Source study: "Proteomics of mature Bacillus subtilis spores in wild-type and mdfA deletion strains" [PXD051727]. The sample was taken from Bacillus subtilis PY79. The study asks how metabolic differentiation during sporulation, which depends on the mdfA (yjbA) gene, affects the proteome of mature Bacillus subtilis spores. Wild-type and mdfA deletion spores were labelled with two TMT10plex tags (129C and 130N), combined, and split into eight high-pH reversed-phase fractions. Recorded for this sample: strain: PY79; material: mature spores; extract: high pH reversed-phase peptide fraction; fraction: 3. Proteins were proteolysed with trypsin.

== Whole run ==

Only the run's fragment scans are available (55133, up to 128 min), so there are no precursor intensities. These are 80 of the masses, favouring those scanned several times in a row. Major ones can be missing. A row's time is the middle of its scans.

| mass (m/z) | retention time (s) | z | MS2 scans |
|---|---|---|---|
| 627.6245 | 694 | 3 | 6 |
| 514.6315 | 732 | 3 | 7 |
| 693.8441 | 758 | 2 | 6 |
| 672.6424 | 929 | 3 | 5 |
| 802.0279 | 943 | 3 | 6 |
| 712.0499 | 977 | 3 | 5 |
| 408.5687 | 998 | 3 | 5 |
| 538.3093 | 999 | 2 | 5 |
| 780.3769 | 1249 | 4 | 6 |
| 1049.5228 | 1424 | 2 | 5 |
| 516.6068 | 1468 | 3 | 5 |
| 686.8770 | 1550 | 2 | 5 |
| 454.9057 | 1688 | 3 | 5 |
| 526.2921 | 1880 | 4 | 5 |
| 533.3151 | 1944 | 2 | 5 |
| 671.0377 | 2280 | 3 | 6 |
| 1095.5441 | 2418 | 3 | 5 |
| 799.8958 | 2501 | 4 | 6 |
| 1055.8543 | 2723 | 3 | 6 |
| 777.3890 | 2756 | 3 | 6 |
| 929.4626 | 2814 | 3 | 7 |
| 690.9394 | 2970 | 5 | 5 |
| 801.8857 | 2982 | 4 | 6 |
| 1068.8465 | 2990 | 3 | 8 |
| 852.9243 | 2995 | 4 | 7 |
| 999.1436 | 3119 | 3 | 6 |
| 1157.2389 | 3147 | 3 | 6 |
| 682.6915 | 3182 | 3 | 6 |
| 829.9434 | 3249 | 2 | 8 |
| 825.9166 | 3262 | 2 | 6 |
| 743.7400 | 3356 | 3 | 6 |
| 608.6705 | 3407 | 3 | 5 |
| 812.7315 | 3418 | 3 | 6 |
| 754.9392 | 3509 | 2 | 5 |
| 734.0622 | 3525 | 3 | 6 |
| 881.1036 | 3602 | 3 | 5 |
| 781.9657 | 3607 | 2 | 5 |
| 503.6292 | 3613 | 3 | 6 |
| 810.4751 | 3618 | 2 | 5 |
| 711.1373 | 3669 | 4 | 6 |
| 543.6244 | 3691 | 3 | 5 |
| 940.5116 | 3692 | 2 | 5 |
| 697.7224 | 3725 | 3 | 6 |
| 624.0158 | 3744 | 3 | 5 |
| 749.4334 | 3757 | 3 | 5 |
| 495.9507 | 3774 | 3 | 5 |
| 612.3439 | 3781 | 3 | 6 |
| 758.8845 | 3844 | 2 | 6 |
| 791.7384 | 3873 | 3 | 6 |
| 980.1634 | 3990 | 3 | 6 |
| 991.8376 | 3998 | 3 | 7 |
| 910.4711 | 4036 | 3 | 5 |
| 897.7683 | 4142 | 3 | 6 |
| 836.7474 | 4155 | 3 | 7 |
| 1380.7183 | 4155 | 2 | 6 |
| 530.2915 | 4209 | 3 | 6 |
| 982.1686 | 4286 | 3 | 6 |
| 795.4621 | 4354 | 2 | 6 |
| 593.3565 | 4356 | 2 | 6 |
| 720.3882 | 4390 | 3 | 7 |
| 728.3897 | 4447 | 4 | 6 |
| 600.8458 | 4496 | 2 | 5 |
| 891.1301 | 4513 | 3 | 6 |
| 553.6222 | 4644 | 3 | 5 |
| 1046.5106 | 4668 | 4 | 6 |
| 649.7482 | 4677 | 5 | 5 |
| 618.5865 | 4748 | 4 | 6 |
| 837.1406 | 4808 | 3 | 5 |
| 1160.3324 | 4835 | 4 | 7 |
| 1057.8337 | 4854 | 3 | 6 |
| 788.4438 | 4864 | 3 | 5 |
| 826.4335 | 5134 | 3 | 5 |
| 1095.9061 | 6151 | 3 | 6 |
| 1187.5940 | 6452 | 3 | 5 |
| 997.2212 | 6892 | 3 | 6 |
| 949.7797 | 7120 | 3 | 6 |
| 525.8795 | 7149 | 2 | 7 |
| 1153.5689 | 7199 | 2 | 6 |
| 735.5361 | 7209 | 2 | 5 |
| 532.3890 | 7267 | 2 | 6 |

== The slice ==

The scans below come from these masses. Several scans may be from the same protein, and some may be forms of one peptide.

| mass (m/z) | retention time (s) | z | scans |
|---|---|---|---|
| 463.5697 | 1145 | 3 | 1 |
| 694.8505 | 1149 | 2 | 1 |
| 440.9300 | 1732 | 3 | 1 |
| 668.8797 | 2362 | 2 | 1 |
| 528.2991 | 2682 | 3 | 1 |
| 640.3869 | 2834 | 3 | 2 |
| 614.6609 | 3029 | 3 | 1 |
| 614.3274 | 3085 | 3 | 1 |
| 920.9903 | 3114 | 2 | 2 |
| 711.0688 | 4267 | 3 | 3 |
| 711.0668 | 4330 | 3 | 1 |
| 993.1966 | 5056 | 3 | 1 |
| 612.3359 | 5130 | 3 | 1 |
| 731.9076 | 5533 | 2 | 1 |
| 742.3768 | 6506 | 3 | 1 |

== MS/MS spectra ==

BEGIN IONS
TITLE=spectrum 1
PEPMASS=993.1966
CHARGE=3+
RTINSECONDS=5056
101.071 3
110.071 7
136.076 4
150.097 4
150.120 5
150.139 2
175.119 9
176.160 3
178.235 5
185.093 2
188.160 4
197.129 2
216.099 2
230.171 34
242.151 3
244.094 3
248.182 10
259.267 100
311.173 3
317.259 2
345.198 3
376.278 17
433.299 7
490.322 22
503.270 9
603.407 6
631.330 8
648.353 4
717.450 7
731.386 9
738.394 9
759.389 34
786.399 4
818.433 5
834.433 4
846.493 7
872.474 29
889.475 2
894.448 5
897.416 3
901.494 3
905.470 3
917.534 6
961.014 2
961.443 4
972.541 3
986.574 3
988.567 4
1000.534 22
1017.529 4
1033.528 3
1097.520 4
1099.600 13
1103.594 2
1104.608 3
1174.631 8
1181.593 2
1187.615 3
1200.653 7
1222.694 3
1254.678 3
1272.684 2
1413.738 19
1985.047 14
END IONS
Best hit: [TMT6plex]-SADQQLQVTATTSQIADAAENIGGK[TMT6plex] with an M+2 precursor
Probability correct: 0.98
Source protein: Manganese-binding lipoprotein MntA (mntA, O34385)
Interpreted peaks: y1 +K[TMT6plex] at 376.278 | y2 +G at 433.299 | y3 +G at 490.322 | y4 +I at 603.407 | y5 +N at 717.450 | y6 +E at 846.493 | y7 +A at 917.534 | y8 +A at 988.567 | y9 +D at 1103.594 | y10 +A at 1174.631 | b3 +[TMT6plex]-SAD at 503.270 | b4 +Q at 631.330 | b5 +Q at 759.389 | b6 +L at 872.474 | b7 +Q at 1000.534 | b8 +V at 1099.600 | b9 +T at 1200.653 | a7 at 972.541 | imm. Q at 101.071 | cleaved tag at 230.171

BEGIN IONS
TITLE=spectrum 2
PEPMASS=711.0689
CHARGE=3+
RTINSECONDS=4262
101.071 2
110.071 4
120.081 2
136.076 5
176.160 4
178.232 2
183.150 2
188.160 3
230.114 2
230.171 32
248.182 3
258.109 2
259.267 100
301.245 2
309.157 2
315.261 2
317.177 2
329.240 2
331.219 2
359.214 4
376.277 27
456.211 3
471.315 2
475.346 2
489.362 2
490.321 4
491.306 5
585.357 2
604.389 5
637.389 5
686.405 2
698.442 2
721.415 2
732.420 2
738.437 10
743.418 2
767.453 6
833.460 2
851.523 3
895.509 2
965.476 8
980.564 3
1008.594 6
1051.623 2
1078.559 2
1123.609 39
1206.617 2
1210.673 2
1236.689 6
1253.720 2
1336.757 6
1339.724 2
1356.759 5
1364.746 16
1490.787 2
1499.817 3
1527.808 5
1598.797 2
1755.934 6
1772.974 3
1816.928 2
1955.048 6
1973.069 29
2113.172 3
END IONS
Best hit: [TMT6plex]-EYK[TMT6plex]EDLQYLDK[TMT6plex]
Probability correct: 0.99
Source protein: Manganese-binding lipoprotein MntA (mntA, O34385)
Interpreted peaks: y1 +K[TMT6plex] at 376.277 | y2 +D at 491.306 | y3 +L at 604.389 | y4 +Y at 767.453 | y5 +Q at 895.509 | y10 at 1772.974 | b1 +[TMT6plex]-E at 359.214 | b4 +YK[TMT6plex]E at 1008.594 | b5 +D at 1123.609 | b6 +L at 1236.689 | b7 +Q at 1364.746 | b8 +Y at 1527.808 | b10 +LD at 1755.934 | a1 at 331.219 | a7 at 1336.757 | a8 at 1499.817 | imm. Q at 101.071 | imm. Y at 136.076 | cleaved tag at 230.171

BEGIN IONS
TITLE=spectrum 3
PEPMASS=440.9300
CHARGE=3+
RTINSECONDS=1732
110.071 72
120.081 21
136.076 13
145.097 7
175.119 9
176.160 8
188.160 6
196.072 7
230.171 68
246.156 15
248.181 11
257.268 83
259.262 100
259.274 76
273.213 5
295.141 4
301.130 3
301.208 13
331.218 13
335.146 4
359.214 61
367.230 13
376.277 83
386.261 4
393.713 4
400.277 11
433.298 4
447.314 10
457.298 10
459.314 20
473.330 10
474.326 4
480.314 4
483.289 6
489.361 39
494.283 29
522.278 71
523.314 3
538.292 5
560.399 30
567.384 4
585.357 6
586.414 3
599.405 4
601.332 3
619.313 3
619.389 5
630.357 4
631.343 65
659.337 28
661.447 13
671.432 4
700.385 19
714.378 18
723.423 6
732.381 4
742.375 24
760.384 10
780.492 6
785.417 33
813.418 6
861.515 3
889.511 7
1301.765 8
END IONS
Best hit: [TMT6plex]-EYHTALK[TMT6plex] with an M+1 precursor
Probability correct: 0.99
Source protein: Purine nucleoside phosphorylase YlmD (ylmD, O31726)
Interpreted peaks: y1 +K[TMT6plex] at 376.277 | y2 +L at 489.361 | y3 +A at 560.399 | y4 +T at 661.447 | b1 +[TMT6plex]-E at 359.214 | b2 +Y at 522.278 | b3 +H at 659.337 | b4 +T at 760.384 | y5-H2O at 780.492 | b4-H2O at 742.375 | b5-H2O at 813.418 | a1 at 331.218 | a2 at 494.283 | a3 at 631.343 | internal YH at 301.130 | imm. H at 110.071 | imm. Y at 136.076 | cleaved tag at 230.171

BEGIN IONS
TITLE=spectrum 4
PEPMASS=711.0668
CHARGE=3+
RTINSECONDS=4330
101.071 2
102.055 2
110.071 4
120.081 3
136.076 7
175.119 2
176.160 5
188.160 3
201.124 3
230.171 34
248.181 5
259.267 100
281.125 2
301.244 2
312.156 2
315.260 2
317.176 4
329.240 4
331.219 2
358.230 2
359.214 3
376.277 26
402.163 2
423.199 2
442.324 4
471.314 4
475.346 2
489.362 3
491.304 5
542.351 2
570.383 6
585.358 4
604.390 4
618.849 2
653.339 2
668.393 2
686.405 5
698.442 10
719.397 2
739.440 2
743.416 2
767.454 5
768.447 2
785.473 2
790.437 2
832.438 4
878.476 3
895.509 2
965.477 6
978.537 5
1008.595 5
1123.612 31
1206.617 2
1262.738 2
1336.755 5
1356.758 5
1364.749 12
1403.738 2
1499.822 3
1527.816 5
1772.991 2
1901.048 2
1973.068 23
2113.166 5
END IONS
Same precursor as scan 2. Recurring here: scan 2's b7, b8, y1, y2, y3, y4, y5 and y10.
Best hit: [TMT6plex]-EYK[TMT6plex]EDLQYLDK[TMT6plex]
Probability correct: 0.99
Source protein: Manganese-binding lipoprotein MntA (mntA, O34385)
Interpreted peaks: y1 +K[TMT6plex] at 376.277 | y2 +D at 491.304 | y3 +L at 604.390 | y4 +Y at 767.454 | y5 +Q at 895.509 | y10 at 1772.991 | b1 +[TMT6plex]-E at 359.214 | b5 at 1123.612 | b6++ +L at 618.849 | b7 +Q at 1364.749 | b8 +Y at 1527.816 | a1 at 331.219 | a7 at 1336.755 | a8 at 1499.822 | imm. Q at 101.071 | imm. E at 102.055 | imm. Y at 136.076 | cleaved tag at 230.171

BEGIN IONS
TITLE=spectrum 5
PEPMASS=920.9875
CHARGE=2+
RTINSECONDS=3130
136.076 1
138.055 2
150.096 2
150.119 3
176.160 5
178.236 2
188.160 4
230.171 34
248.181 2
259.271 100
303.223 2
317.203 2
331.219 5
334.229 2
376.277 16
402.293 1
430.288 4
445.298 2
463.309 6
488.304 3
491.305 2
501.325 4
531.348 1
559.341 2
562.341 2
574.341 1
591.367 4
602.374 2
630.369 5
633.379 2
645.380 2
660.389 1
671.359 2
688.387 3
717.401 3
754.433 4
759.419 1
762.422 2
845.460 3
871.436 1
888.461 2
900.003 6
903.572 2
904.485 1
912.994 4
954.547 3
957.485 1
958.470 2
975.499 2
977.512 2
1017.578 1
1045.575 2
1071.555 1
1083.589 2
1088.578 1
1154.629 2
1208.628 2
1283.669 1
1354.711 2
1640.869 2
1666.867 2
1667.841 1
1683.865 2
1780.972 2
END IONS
Best hit: [TMT6plex]-TVAESFSQEAADK[TMT6plex]
Probability correct: 0.99
Source protein: Triosephosphate isomerase (tpiA, P27876)
Interpreted peaks: y1 +K[TMT6plex] at 376.277 | y2 +D at 491.305 | y3 +A at 562.341 | y4 +A at 633.379 | y5 +E at 762.422 | y7 +SQ at 977.512 | b1 +[TMT6plex]-T at 331.219 | b2 +V at 430.288 | b3 +A at 501.325 | b4 +E at 630.369 | b5 +S at 717.401 | a1 at 303.223 | a2 at 402.293 | a4 at 602.374 | cleaved tag at 230.171

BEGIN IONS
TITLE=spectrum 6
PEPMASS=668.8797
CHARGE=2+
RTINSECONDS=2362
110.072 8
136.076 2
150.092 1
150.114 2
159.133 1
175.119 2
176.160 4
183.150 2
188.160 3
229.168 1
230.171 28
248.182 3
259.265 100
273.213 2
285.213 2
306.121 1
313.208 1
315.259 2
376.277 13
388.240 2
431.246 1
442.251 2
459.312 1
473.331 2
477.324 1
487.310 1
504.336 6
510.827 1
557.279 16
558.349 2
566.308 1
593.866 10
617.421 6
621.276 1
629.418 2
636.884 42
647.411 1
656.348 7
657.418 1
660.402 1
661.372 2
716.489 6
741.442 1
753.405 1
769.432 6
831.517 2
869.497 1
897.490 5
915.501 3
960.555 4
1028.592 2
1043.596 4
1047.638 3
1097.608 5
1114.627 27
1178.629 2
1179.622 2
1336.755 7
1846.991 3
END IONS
Best hit: [TMT6plex]-M[Oxidation]EDVLQK[TMT6plex]
Probability correct: 0.90
Source protein: Manganese-binding lipoprotein MntA (mntA, O34385)
Interpreted peaks: y1 +K[TMT6plex] at 376.277 | y2 +Q at 504.336 | y3 +L at 617.421 | y4 +V at 716.489 | y5 +D at 831.517 | y6 +E at 960.555 | b3 +[TMT6plex]-M[Oxidation]ED at 621.276 | y2-NH3 at 487.310 | b2-CH4SO at 442.251 | b3-CH4SO at 557.279 | b4-CH4SO at 656.348 | b5-CH4SO at 769.432 | b6-CH4SO at 897.490 | parent-CH4SO++ at 636.884 | parent at 1336.755 | cleaved tag at 230.171

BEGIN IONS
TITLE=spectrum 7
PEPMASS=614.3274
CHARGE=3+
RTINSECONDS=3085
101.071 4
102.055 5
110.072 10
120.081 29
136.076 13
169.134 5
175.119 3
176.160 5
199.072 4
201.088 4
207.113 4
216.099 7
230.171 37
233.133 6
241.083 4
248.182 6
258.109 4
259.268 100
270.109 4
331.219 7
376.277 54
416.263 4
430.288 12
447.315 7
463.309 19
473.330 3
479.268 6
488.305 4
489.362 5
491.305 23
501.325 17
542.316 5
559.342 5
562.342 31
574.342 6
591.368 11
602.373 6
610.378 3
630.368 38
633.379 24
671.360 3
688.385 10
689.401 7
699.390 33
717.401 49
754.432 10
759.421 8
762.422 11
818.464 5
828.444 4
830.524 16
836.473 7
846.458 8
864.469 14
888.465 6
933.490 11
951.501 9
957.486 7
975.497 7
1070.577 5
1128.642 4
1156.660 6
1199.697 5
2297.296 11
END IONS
Same neutral mass as scan 5, at another charge. Recurring here: scan 5's b3, b4, b5, y1, y2, y3, y4 and y5.
Best hit: [TMT6plex]-TVAESFSQEAADK[TMT6plex]
Probability correct: 0.99
Source protein: Triosephosphate isomerase (tpiA, P27876)
Interpreted peaks: y1 +K[TMT6plex] at 376.277 | y2 +D at 491.305 | y3 +A at 562.342 | y4 +A at 633.379 | y5 +E at 762.422 | b1 +[TMT6plex]-T at 331.219 | b2 +V at 430.288 | b3 +A at 501.325 | b4 +E at 630.368 | b5 +S at 717.401 | b6 +F at 864.469 | b7 +S at 951.501 | b5-H2O at 699.390 | b6-H2O at 846.458 | b7-H2O at 933.490 | a3 at 473.330 | a4 at 602.373 | a5 at 689.401 | a6 at 836.473 | internal AE at 201.088 | internal SQ at 216.099 | internal QE at 258.109 | imm. Q at 101.071 | imm. E at 102.055 | imm. F at 120.081 | cleaved tag at 230.171

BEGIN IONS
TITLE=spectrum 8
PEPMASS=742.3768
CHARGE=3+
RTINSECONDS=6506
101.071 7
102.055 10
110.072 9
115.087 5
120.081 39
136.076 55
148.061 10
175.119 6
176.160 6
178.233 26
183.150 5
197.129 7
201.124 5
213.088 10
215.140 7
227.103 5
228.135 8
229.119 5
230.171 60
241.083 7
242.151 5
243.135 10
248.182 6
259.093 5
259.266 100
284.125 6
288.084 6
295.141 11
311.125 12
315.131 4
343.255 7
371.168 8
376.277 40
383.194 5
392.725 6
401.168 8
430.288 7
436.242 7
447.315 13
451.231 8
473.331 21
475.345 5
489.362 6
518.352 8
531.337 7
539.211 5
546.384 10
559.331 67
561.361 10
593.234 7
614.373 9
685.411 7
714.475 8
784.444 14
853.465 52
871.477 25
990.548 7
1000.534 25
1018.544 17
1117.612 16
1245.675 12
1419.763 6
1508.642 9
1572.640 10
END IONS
Best hit: [TMT6plex]-SLEPQSFVQLLEEGQYE
Probability correct: 0.99
Source protein: Triosephosphate isomerase (tpiA, P27876)
Interpreted peaks: y1 +E at 148.061 | y2 +Y at 311.125 | b2 +[TMT6plex]-SL at 430.288 | b3 +E at 559.331 | b5 +PQ at 784.444 | b6 +S at 871.477 | b7 +F at 1018.544 | b8 +V at 1117.612 | b9 +Q at 1245.675 | b6-H2O at 853.465 | b7-H2O at 1000.534 | a3 at 531.337 | a7 at 990.548 | internal EGQ at 315.131 | imm. Q at 101.071 | imm. E at 102.055 | imm. F at 120.081 | imm. Y at 136.076 | cleaved tag at 230.171

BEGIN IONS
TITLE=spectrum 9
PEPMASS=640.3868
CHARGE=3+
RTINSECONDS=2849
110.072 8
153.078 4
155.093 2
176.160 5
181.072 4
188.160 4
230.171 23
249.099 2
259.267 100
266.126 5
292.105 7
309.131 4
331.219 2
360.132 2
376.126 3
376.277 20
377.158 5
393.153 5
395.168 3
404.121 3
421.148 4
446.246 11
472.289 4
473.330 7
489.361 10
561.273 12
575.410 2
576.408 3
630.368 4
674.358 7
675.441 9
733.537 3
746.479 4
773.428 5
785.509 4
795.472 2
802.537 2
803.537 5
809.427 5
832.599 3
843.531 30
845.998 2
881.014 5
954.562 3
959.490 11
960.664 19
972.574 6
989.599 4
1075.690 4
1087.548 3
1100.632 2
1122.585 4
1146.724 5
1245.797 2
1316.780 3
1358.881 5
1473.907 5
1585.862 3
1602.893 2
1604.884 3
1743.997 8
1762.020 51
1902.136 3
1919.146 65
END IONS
Best hit: [TMT6plex]-TN[Deamidated]DLVADQVK[TMT6plex]K[TMT6plex]
Probability correct: 0.99
Source protein: Triosephosphate isomerase (tpiA, P27876)
Interpreted peaks: y1 +K[TMT6plex] at 376.277 | y2 +K[TMT6plex] at 733.537 | y3 +V at 832.599 | y4 +Q at 960.664 | y5 +D at 1075.690 | y6 +A at 1146.724 | y7 +V at 1245.797 | y8 +L at 1358.881 | y9 +D at 1473.907 | b1 +[TMT6plex]-T at 331.219 | b2 +N[Deamidated] at 446.246 | b3 +D at 561.273 | b4 +L at 674.358 | b5 +V at 773.428 | b7 +AD at 959.490 | b8 +Q at 1087.548 | parent at 1919.146 | cleaved tag at 230.171

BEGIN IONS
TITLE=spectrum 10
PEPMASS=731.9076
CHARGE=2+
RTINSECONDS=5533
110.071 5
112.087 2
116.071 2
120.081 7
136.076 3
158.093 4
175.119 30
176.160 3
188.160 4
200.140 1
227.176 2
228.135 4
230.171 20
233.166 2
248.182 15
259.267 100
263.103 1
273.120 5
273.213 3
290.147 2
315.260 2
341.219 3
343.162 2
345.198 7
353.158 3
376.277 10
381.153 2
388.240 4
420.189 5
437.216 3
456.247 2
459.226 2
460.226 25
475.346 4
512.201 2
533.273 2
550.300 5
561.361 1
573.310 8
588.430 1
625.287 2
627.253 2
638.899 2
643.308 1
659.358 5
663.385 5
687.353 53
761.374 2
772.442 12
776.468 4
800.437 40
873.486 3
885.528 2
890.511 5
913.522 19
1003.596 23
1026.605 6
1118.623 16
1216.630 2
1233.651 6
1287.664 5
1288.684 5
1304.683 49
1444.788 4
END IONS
Best hit: [TMT6plex]-DDLNIILFDR
Probability correct: 0.99
Source protein: NADH dehydrogenase-like protein YutJ (yutJ, O32117)
Interpreted peaks: y1 +R at 175.119 | y2 +D at 290.147 | y3 +F at 437.216 | y4 +L at 550.300 | y5 +I at 663.385 | y6 +I at 776.468 | y7 +N at 890.511 | y8 +L at 1003.596 | y9 +D at 1118.623 | b1 +[TMT6plex]-D at 345.198 | b2 +D at 460.226 | b3 +L at 573.310 | b4 +N at 687.353 | b5 +I at 800.437 | b6 +I at 913.522 | b7 +L at 1026.605 | y1-NH3 at 158.093 | y2-NH3 at 273.120 | y3-NH3 at 420.189 | y4-NH3 at 533.273 | y7-NH3 at 873.486 | a4 at 659.358 | a5 at 772.442 | a6 at 885.528 | internal LN-CO at 200.140 | internal II at 227.176 | internal LN at 228.135 | internal FD at 263.103 | internal LNI at 341.219 | internal DLN at 343.162 | internal DLNI at 456.247 | imm. R-NH3 at 112.087 | imm. F at 120.081 | cleaved tag at 230.171

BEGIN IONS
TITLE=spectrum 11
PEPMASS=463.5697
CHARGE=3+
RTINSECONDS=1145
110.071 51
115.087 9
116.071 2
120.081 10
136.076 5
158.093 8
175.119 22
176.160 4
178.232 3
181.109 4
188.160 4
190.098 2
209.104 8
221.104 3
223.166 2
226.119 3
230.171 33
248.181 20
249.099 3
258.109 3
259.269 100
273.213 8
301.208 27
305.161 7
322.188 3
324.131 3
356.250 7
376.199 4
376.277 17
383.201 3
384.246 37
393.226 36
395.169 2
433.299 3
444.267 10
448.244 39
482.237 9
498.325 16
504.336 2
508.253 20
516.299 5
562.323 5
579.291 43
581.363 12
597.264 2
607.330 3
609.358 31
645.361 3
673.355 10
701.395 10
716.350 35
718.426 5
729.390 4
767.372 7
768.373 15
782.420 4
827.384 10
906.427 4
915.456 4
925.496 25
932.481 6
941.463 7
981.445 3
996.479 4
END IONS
Best hit: [TMT6plex]-AM[Oxidation]PQHADAFR
Probability correct: 0.99
Source protein: Manganese-binding lipoprotein MntA (mntA, O34385)
Interpreted peaks: y1 +R at 175.119 | y2 +F at 322.188 | y3 +A at 393.226 | y4 +D at 508.253 | y5 +A at 579.291 | y6 +H at 716.350 | y8 +PQ at 941.463 | b1 +[TMT6plex]-A at 301.208 | b2 +M[Oxidation] at 448.244 | b4 +PQ at 673.355 | b7 +HAD at 996.479 | y1-NH3 at 158.093 | y2-NH3 at 305.161 | y3-NH3 at 376.199 | y7-NH3 at 827.384 | b2-CH4SO at 384.246 | b4-CH4SO at 609.358 | b7-CH4SO at 932.481 | a1 at 273.213 | a4 at 645.361 | internal HA-CO at 181.109 | internal HA at 209.104 | internal PQ at 226.119 | internal ADA at 258.109 | internal HAD at 324.131 | internal HADA at 395.169 | imm. H at 110.071 | imm. F at 120.081 | cleaved tag at 230.171

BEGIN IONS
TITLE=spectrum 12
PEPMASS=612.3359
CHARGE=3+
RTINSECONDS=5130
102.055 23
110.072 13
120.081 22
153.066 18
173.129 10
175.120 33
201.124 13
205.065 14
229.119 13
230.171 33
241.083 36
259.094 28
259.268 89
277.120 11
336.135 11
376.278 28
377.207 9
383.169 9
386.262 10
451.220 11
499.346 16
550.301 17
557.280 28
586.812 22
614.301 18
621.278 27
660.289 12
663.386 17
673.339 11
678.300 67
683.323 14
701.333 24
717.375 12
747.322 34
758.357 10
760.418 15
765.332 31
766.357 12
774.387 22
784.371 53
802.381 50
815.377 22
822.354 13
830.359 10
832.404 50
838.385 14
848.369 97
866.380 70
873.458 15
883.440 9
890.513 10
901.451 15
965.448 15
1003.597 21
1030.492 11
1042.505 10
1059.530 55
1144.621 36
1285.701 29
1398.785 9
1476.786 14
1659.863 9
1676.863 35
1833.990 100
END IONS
Compared with scan 10, the neutral mass is about 372.19 Da heavier. Shared peaks include scan 10's y1, y4, y5, y7 and y8. Moved by the same mass: scan 10's b1 to 717.375 (b4 here), b2 to 832.404 (b5 here), b4 to 1059.530 (b7 here), b6 to 1285.701 (b9 here), b7 to 1398.785 (b10 here).
Best hit: [TMT6plex]-ESRDDLNIILFDR
Probability correct: 0.99
Source protein: NADH dehydrogenase-like protein YutJ (yutJ, O32117)
Interpreted peaks: y1 +R at 175.120 | y4 +LFD at 550.301 | y5 +I at 663.386 | y7 +NI at 890.513 | y8 +L at 1003.597 | y12 at 1476.786 | b4 at 717.375 | b5 +D at 832.404 | b7 +LN at 1059.530 | b8++ +I at 586.812 | b9 +I at 1285.701 | b10 +L at 1398.785 | b5-NH3 at 815.377 | b7-NH3 at 1042.505 | imm. E at 102.055 | imm. F at 120.081 | cleaved tag at 230.171

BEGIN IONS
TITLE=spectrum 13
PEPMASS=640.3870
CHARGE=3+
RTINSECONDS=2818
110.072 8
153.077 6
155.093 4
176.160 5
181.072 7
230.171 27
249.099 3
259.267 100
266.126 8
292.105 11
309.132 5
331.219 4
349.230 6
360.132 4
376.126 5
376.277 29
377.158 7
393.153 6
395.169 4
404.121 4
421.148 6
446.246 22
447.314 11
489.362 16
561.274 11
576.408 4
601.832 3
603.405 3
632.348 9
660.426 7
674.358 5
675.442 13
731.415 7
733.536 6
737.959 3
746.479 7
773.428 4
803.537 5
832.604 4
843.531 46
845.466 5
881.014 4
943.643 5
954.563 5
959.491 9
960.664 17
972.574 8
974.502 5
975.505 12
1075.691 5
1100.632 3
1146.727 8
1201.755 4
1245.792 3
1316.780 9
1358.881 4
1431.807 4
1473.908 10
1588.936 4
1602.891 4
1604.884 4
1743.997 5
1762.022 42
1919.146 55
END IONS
The same precursor as scan 9. The peaks in common include that scan's y2, y3, y4, y5, y6, y7, y8 and y9.
Best hit: [TMT6plex]-TN[Deamidated]DLVADQVK[TMT6plex]K[TMT6plex]
Probability correct: 0.99
Source protein: Triosephosphate isomerase (tpiA, P27876)
Interpreted peaks: y1 +K[TMT6plex] at 376.277 | y2 +K[TMT6plex] at 733.536 | y3 +V at 832.604 | y4 +Q at 960.664 | y5 +D at 1075.691 | y6 +A at 1146.727 | y7 +V at 1245.792 | y8 +L at 1358.881 | y9 +D at 1473.908 | y10 +N[Deamidated] at 1588.936 | b1 +[TMT6plex]-T at 331.219 | b2 +N[Deamidated] at 446.246 | b3 +D at 561.274 | b4 +L at 674.358 | b5 +V at 773.428 | b7 +AD at 959.491 | y4-NH3 at 943.643 | parent at 1919.146 | cleaved tag at 230.171

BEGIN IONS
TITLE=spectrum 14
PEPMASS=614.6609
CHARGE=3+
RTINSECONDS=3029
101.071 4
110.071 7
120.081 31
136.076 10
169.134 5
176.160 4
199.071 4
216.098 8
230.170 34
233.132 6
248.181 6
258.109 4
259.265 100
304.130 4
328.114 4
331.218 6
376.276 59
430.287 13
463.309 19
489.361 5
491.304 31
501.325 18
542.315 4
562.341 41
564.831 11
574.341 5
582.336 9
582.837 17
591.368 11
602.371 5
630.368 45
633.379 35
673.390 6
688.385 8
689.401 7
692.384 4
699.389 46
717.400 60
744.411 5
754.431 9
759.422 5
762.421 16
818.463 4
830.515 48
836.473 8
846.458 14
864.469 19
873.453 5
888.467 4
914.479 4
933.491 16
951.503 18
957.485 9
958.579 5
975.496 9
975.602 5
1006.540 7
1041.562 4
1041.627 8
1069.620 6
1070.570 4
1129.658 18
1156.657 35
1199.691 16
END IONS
Best hit: [TMT6plex]-TVAESFSQEAADK[TMT6plex] with an M+1 precursor
Probability correct: 0.99
Source protein: Triosephosphate isomerase (tpiA, P27876)
Interpreted peaks: y1 +K[TMT6plex] at 376.276 | y2 +D at 491.304 | y3 +A at 562.341 | y4 +A at 633.379 | y5 +E at 762.421 | b1 +[TMT6plex]-T at 331.218 | b2 +V at 430.287 | b3 +A at 501.325 | b4 +E at 630.368 | b5 +S at 717.400 | b6 +F at 864.469 | b7 +S at 951.503 | y5-H2O at 744.411 | y6-NH3 at 873.453 | b5-H2O at 699.389 | b6-H2O at 846.458 | b7-H2O at 933.491 | a4 at 602.371 | a5 at 689.401 | a6 at 836.473 | internal SQ at 216.098 | internal QE at 258.109 | imm. Q at 101.071 | imm. F at 120.081 | cleaved tag at 230.170

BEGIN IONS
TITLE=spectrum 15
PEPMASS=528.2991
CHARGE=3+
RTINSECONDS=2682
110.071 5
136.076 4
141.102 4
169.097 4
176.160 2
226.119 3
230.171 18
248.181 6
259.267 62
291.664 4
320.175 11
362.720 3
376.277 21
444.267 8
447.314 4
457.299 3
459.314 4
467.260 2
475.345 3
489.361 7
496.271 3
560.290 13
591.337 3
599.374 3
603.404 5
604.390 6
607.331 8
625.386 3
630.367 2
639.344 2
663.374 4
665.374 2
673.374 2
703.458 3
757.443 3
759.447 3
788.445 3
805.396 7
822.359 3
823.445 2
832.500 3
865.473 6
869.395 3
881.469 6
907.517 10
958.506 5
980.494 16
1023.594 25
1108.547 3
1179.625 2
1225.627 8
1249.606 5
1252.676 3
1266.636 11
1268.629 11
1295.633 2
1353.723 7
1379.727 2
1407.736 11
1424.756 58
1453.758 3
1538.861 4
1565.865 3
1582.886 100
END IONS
Best hit: [TMT6plex]-TNDLVADQVK[TMT6plex], carrying a sodium ion in place of a proton (+21.982 Da) at an undetermined site
Probability correct: 0.70
Other possibilities: anything else (0.30)
Source protein: Triosephosphate isomerase (tpiA, P27876), if the peptide is right
Interpreted peaks: y1 +K[TMT6plex] at 376.277 | y2 +V at 475.345 | y3 +Q at 603.404 | y9 at 1252.676 | b3 +[TMT6plex]-TND at 560.290 | b4 +L at 673.374 | b7 +VAD[Cation:Na] at 980.494 | b8 +Q at 1108.547 | parent at 1582.886 | cleaved tag at 230.171

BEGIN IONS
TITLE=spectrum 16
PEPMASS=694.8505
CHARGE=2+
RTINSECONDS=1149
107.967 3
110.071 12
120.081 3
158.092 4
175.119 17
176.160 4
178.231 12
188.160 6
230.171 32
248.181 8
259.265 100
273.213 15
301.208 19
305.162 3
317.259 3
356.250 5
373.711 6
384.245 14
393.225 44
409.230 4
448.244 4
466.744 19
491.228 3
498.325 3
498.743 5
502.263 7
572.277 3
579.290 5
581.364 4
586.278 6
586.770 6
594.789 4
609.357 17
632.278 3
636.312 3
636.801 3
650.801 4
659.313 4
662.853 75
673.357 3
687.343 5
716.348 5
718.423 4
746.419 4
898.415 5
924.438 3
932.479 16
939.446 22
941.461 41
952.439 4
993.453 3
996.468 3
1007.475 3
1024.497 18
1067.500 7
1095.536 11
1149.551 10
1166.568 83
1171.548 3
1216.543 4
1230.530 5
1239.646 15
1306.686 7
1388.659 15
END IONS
The same neutral mass as scan 11, at another charge and at about the same time. Recurring here: scan 11's b1, b2, b4, y1, y3, y5, y6 and y8.
Best hit: [TMT6plex]-AM[Oxidation]PQHADAFR
Probability correct: 0.99
Source protein: Manganese-binding lipoprotein MntA (mntA, O34385)
Interpreted peaks: y1 +R at 175.119 | y3 +AF at 393.225 | y5 +AD at 579.290 | y6 +H at 716.348 | y8 +PQ at 941.461 | b1 +[TMT6plex]-A at 301.208 | b2 +M[Oxidation] at 448.244 | b4 +PQ at 673.357 | b7++ +HAD at 498.743 | y1-NH3 at 158.092 | y2-NH3 at 305.162 | y4-NH3 at 491.228 | y8-NH3 at 924.438 | y9-CH4SO at 1024.497 | b2-CH4SO at 384.245 | b4-CH4SO at 609.357 | b5-CH4SO at 746.419 | b7-CH4SO at 932.479 | a1 at 273.213 | parent-CH4SO++ at 662.853 | imm. H at 110.071 | imm. F at 120.081 | cleaved tag at 230.171

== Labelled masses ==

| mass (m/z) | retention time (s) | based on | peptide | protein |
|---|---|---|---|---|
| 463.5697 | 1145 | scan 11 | [TMT6plex]-AM[Oxidation]PQHADAFR | mntA |
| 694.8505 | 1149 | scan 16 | [TMT6plex]-AM[Oxidation]PQHADAFR | mntA |
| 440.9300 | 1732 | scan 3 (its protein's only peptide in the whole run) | [TMT6plex]-EYHTALK[TMT6plex] with an M+1 precursor | ylmD (rests on one peptide) |
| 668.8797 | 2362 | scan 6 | [TMT6plex]-M[Oxidation]EDVLQK[TMT6plex] | mntA |
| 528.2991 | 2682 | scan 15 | [TMT6plex]-TNDLVADQVK[TMT6plex] and a sodium ion in place of a proton (+21.982 Da), position not fixed by the fragments (uncertain) | tpiA, if the peptide is right |
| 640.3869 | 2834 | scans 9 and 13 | [TMT6plex]-TN[Deamidated]DLVADQVK[TMT6plex]K[TMT6plex] | tpiA |
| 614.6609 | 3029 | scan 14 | [TMT6plex]-TVAESFSQEAADK[TMT6plex] with an M+1 precursor | tpiA |
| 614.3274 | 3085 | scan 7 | [TMT6plex]-TVAESFSQEAADK[TMT6plex] | tpiA |
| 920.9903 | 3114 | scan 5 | [TMT6plex]-TVAESFSQEAADK[TMT6plex] | tpiA |
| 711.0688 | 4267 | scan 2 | [TMT6plex]-EYK[TMT6plex]EDLQYLDK[TMT6plex] | mntA |
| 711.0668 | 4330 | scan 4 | [TMT6plex]-EYK[TMT6plex]EDLQYLDK[TMT6plex] | mntA |
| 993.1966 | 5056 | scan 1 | [TMT6plex]-SADQQLQVTATTSQIADAAENIGGK[TMT6plex] with an M+2 precursor | mntA |
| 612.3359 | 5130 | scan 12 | [TMT6plex]-ESRDDLNIILFDR | yutJ |
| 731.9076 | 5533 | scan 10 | [TMT6plex]-DDLNIILFDR | yutJ |
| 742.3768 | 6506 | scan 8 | [TMT6plex]-SLEPQSFVQLLEEGQYE | tpiA |

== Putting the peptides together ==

- Scans 1, 2, 4, 6, 11 and 16: 4 peptides of Manganese-binding lipoprotein MntA (mntA, O34385). These scans cover residues 27-51, 95-101, 154-163 and 168-178 of its 306 residues.
- Scans 5, 7, 8, 9, 13 and 14: 3 peptides of Triosephosphate isomerase (tpiA, P27876). These scans cover residues 139-149, 193-205 and 237-253 of its 253 residues. Scan 15 may belong here too.
- Scans 10 and 12: 2 peptides of NADH dehydrogenase-like protein YutJ (yutJ, O32117). These scans cover residues 162-174 of its 355 residues.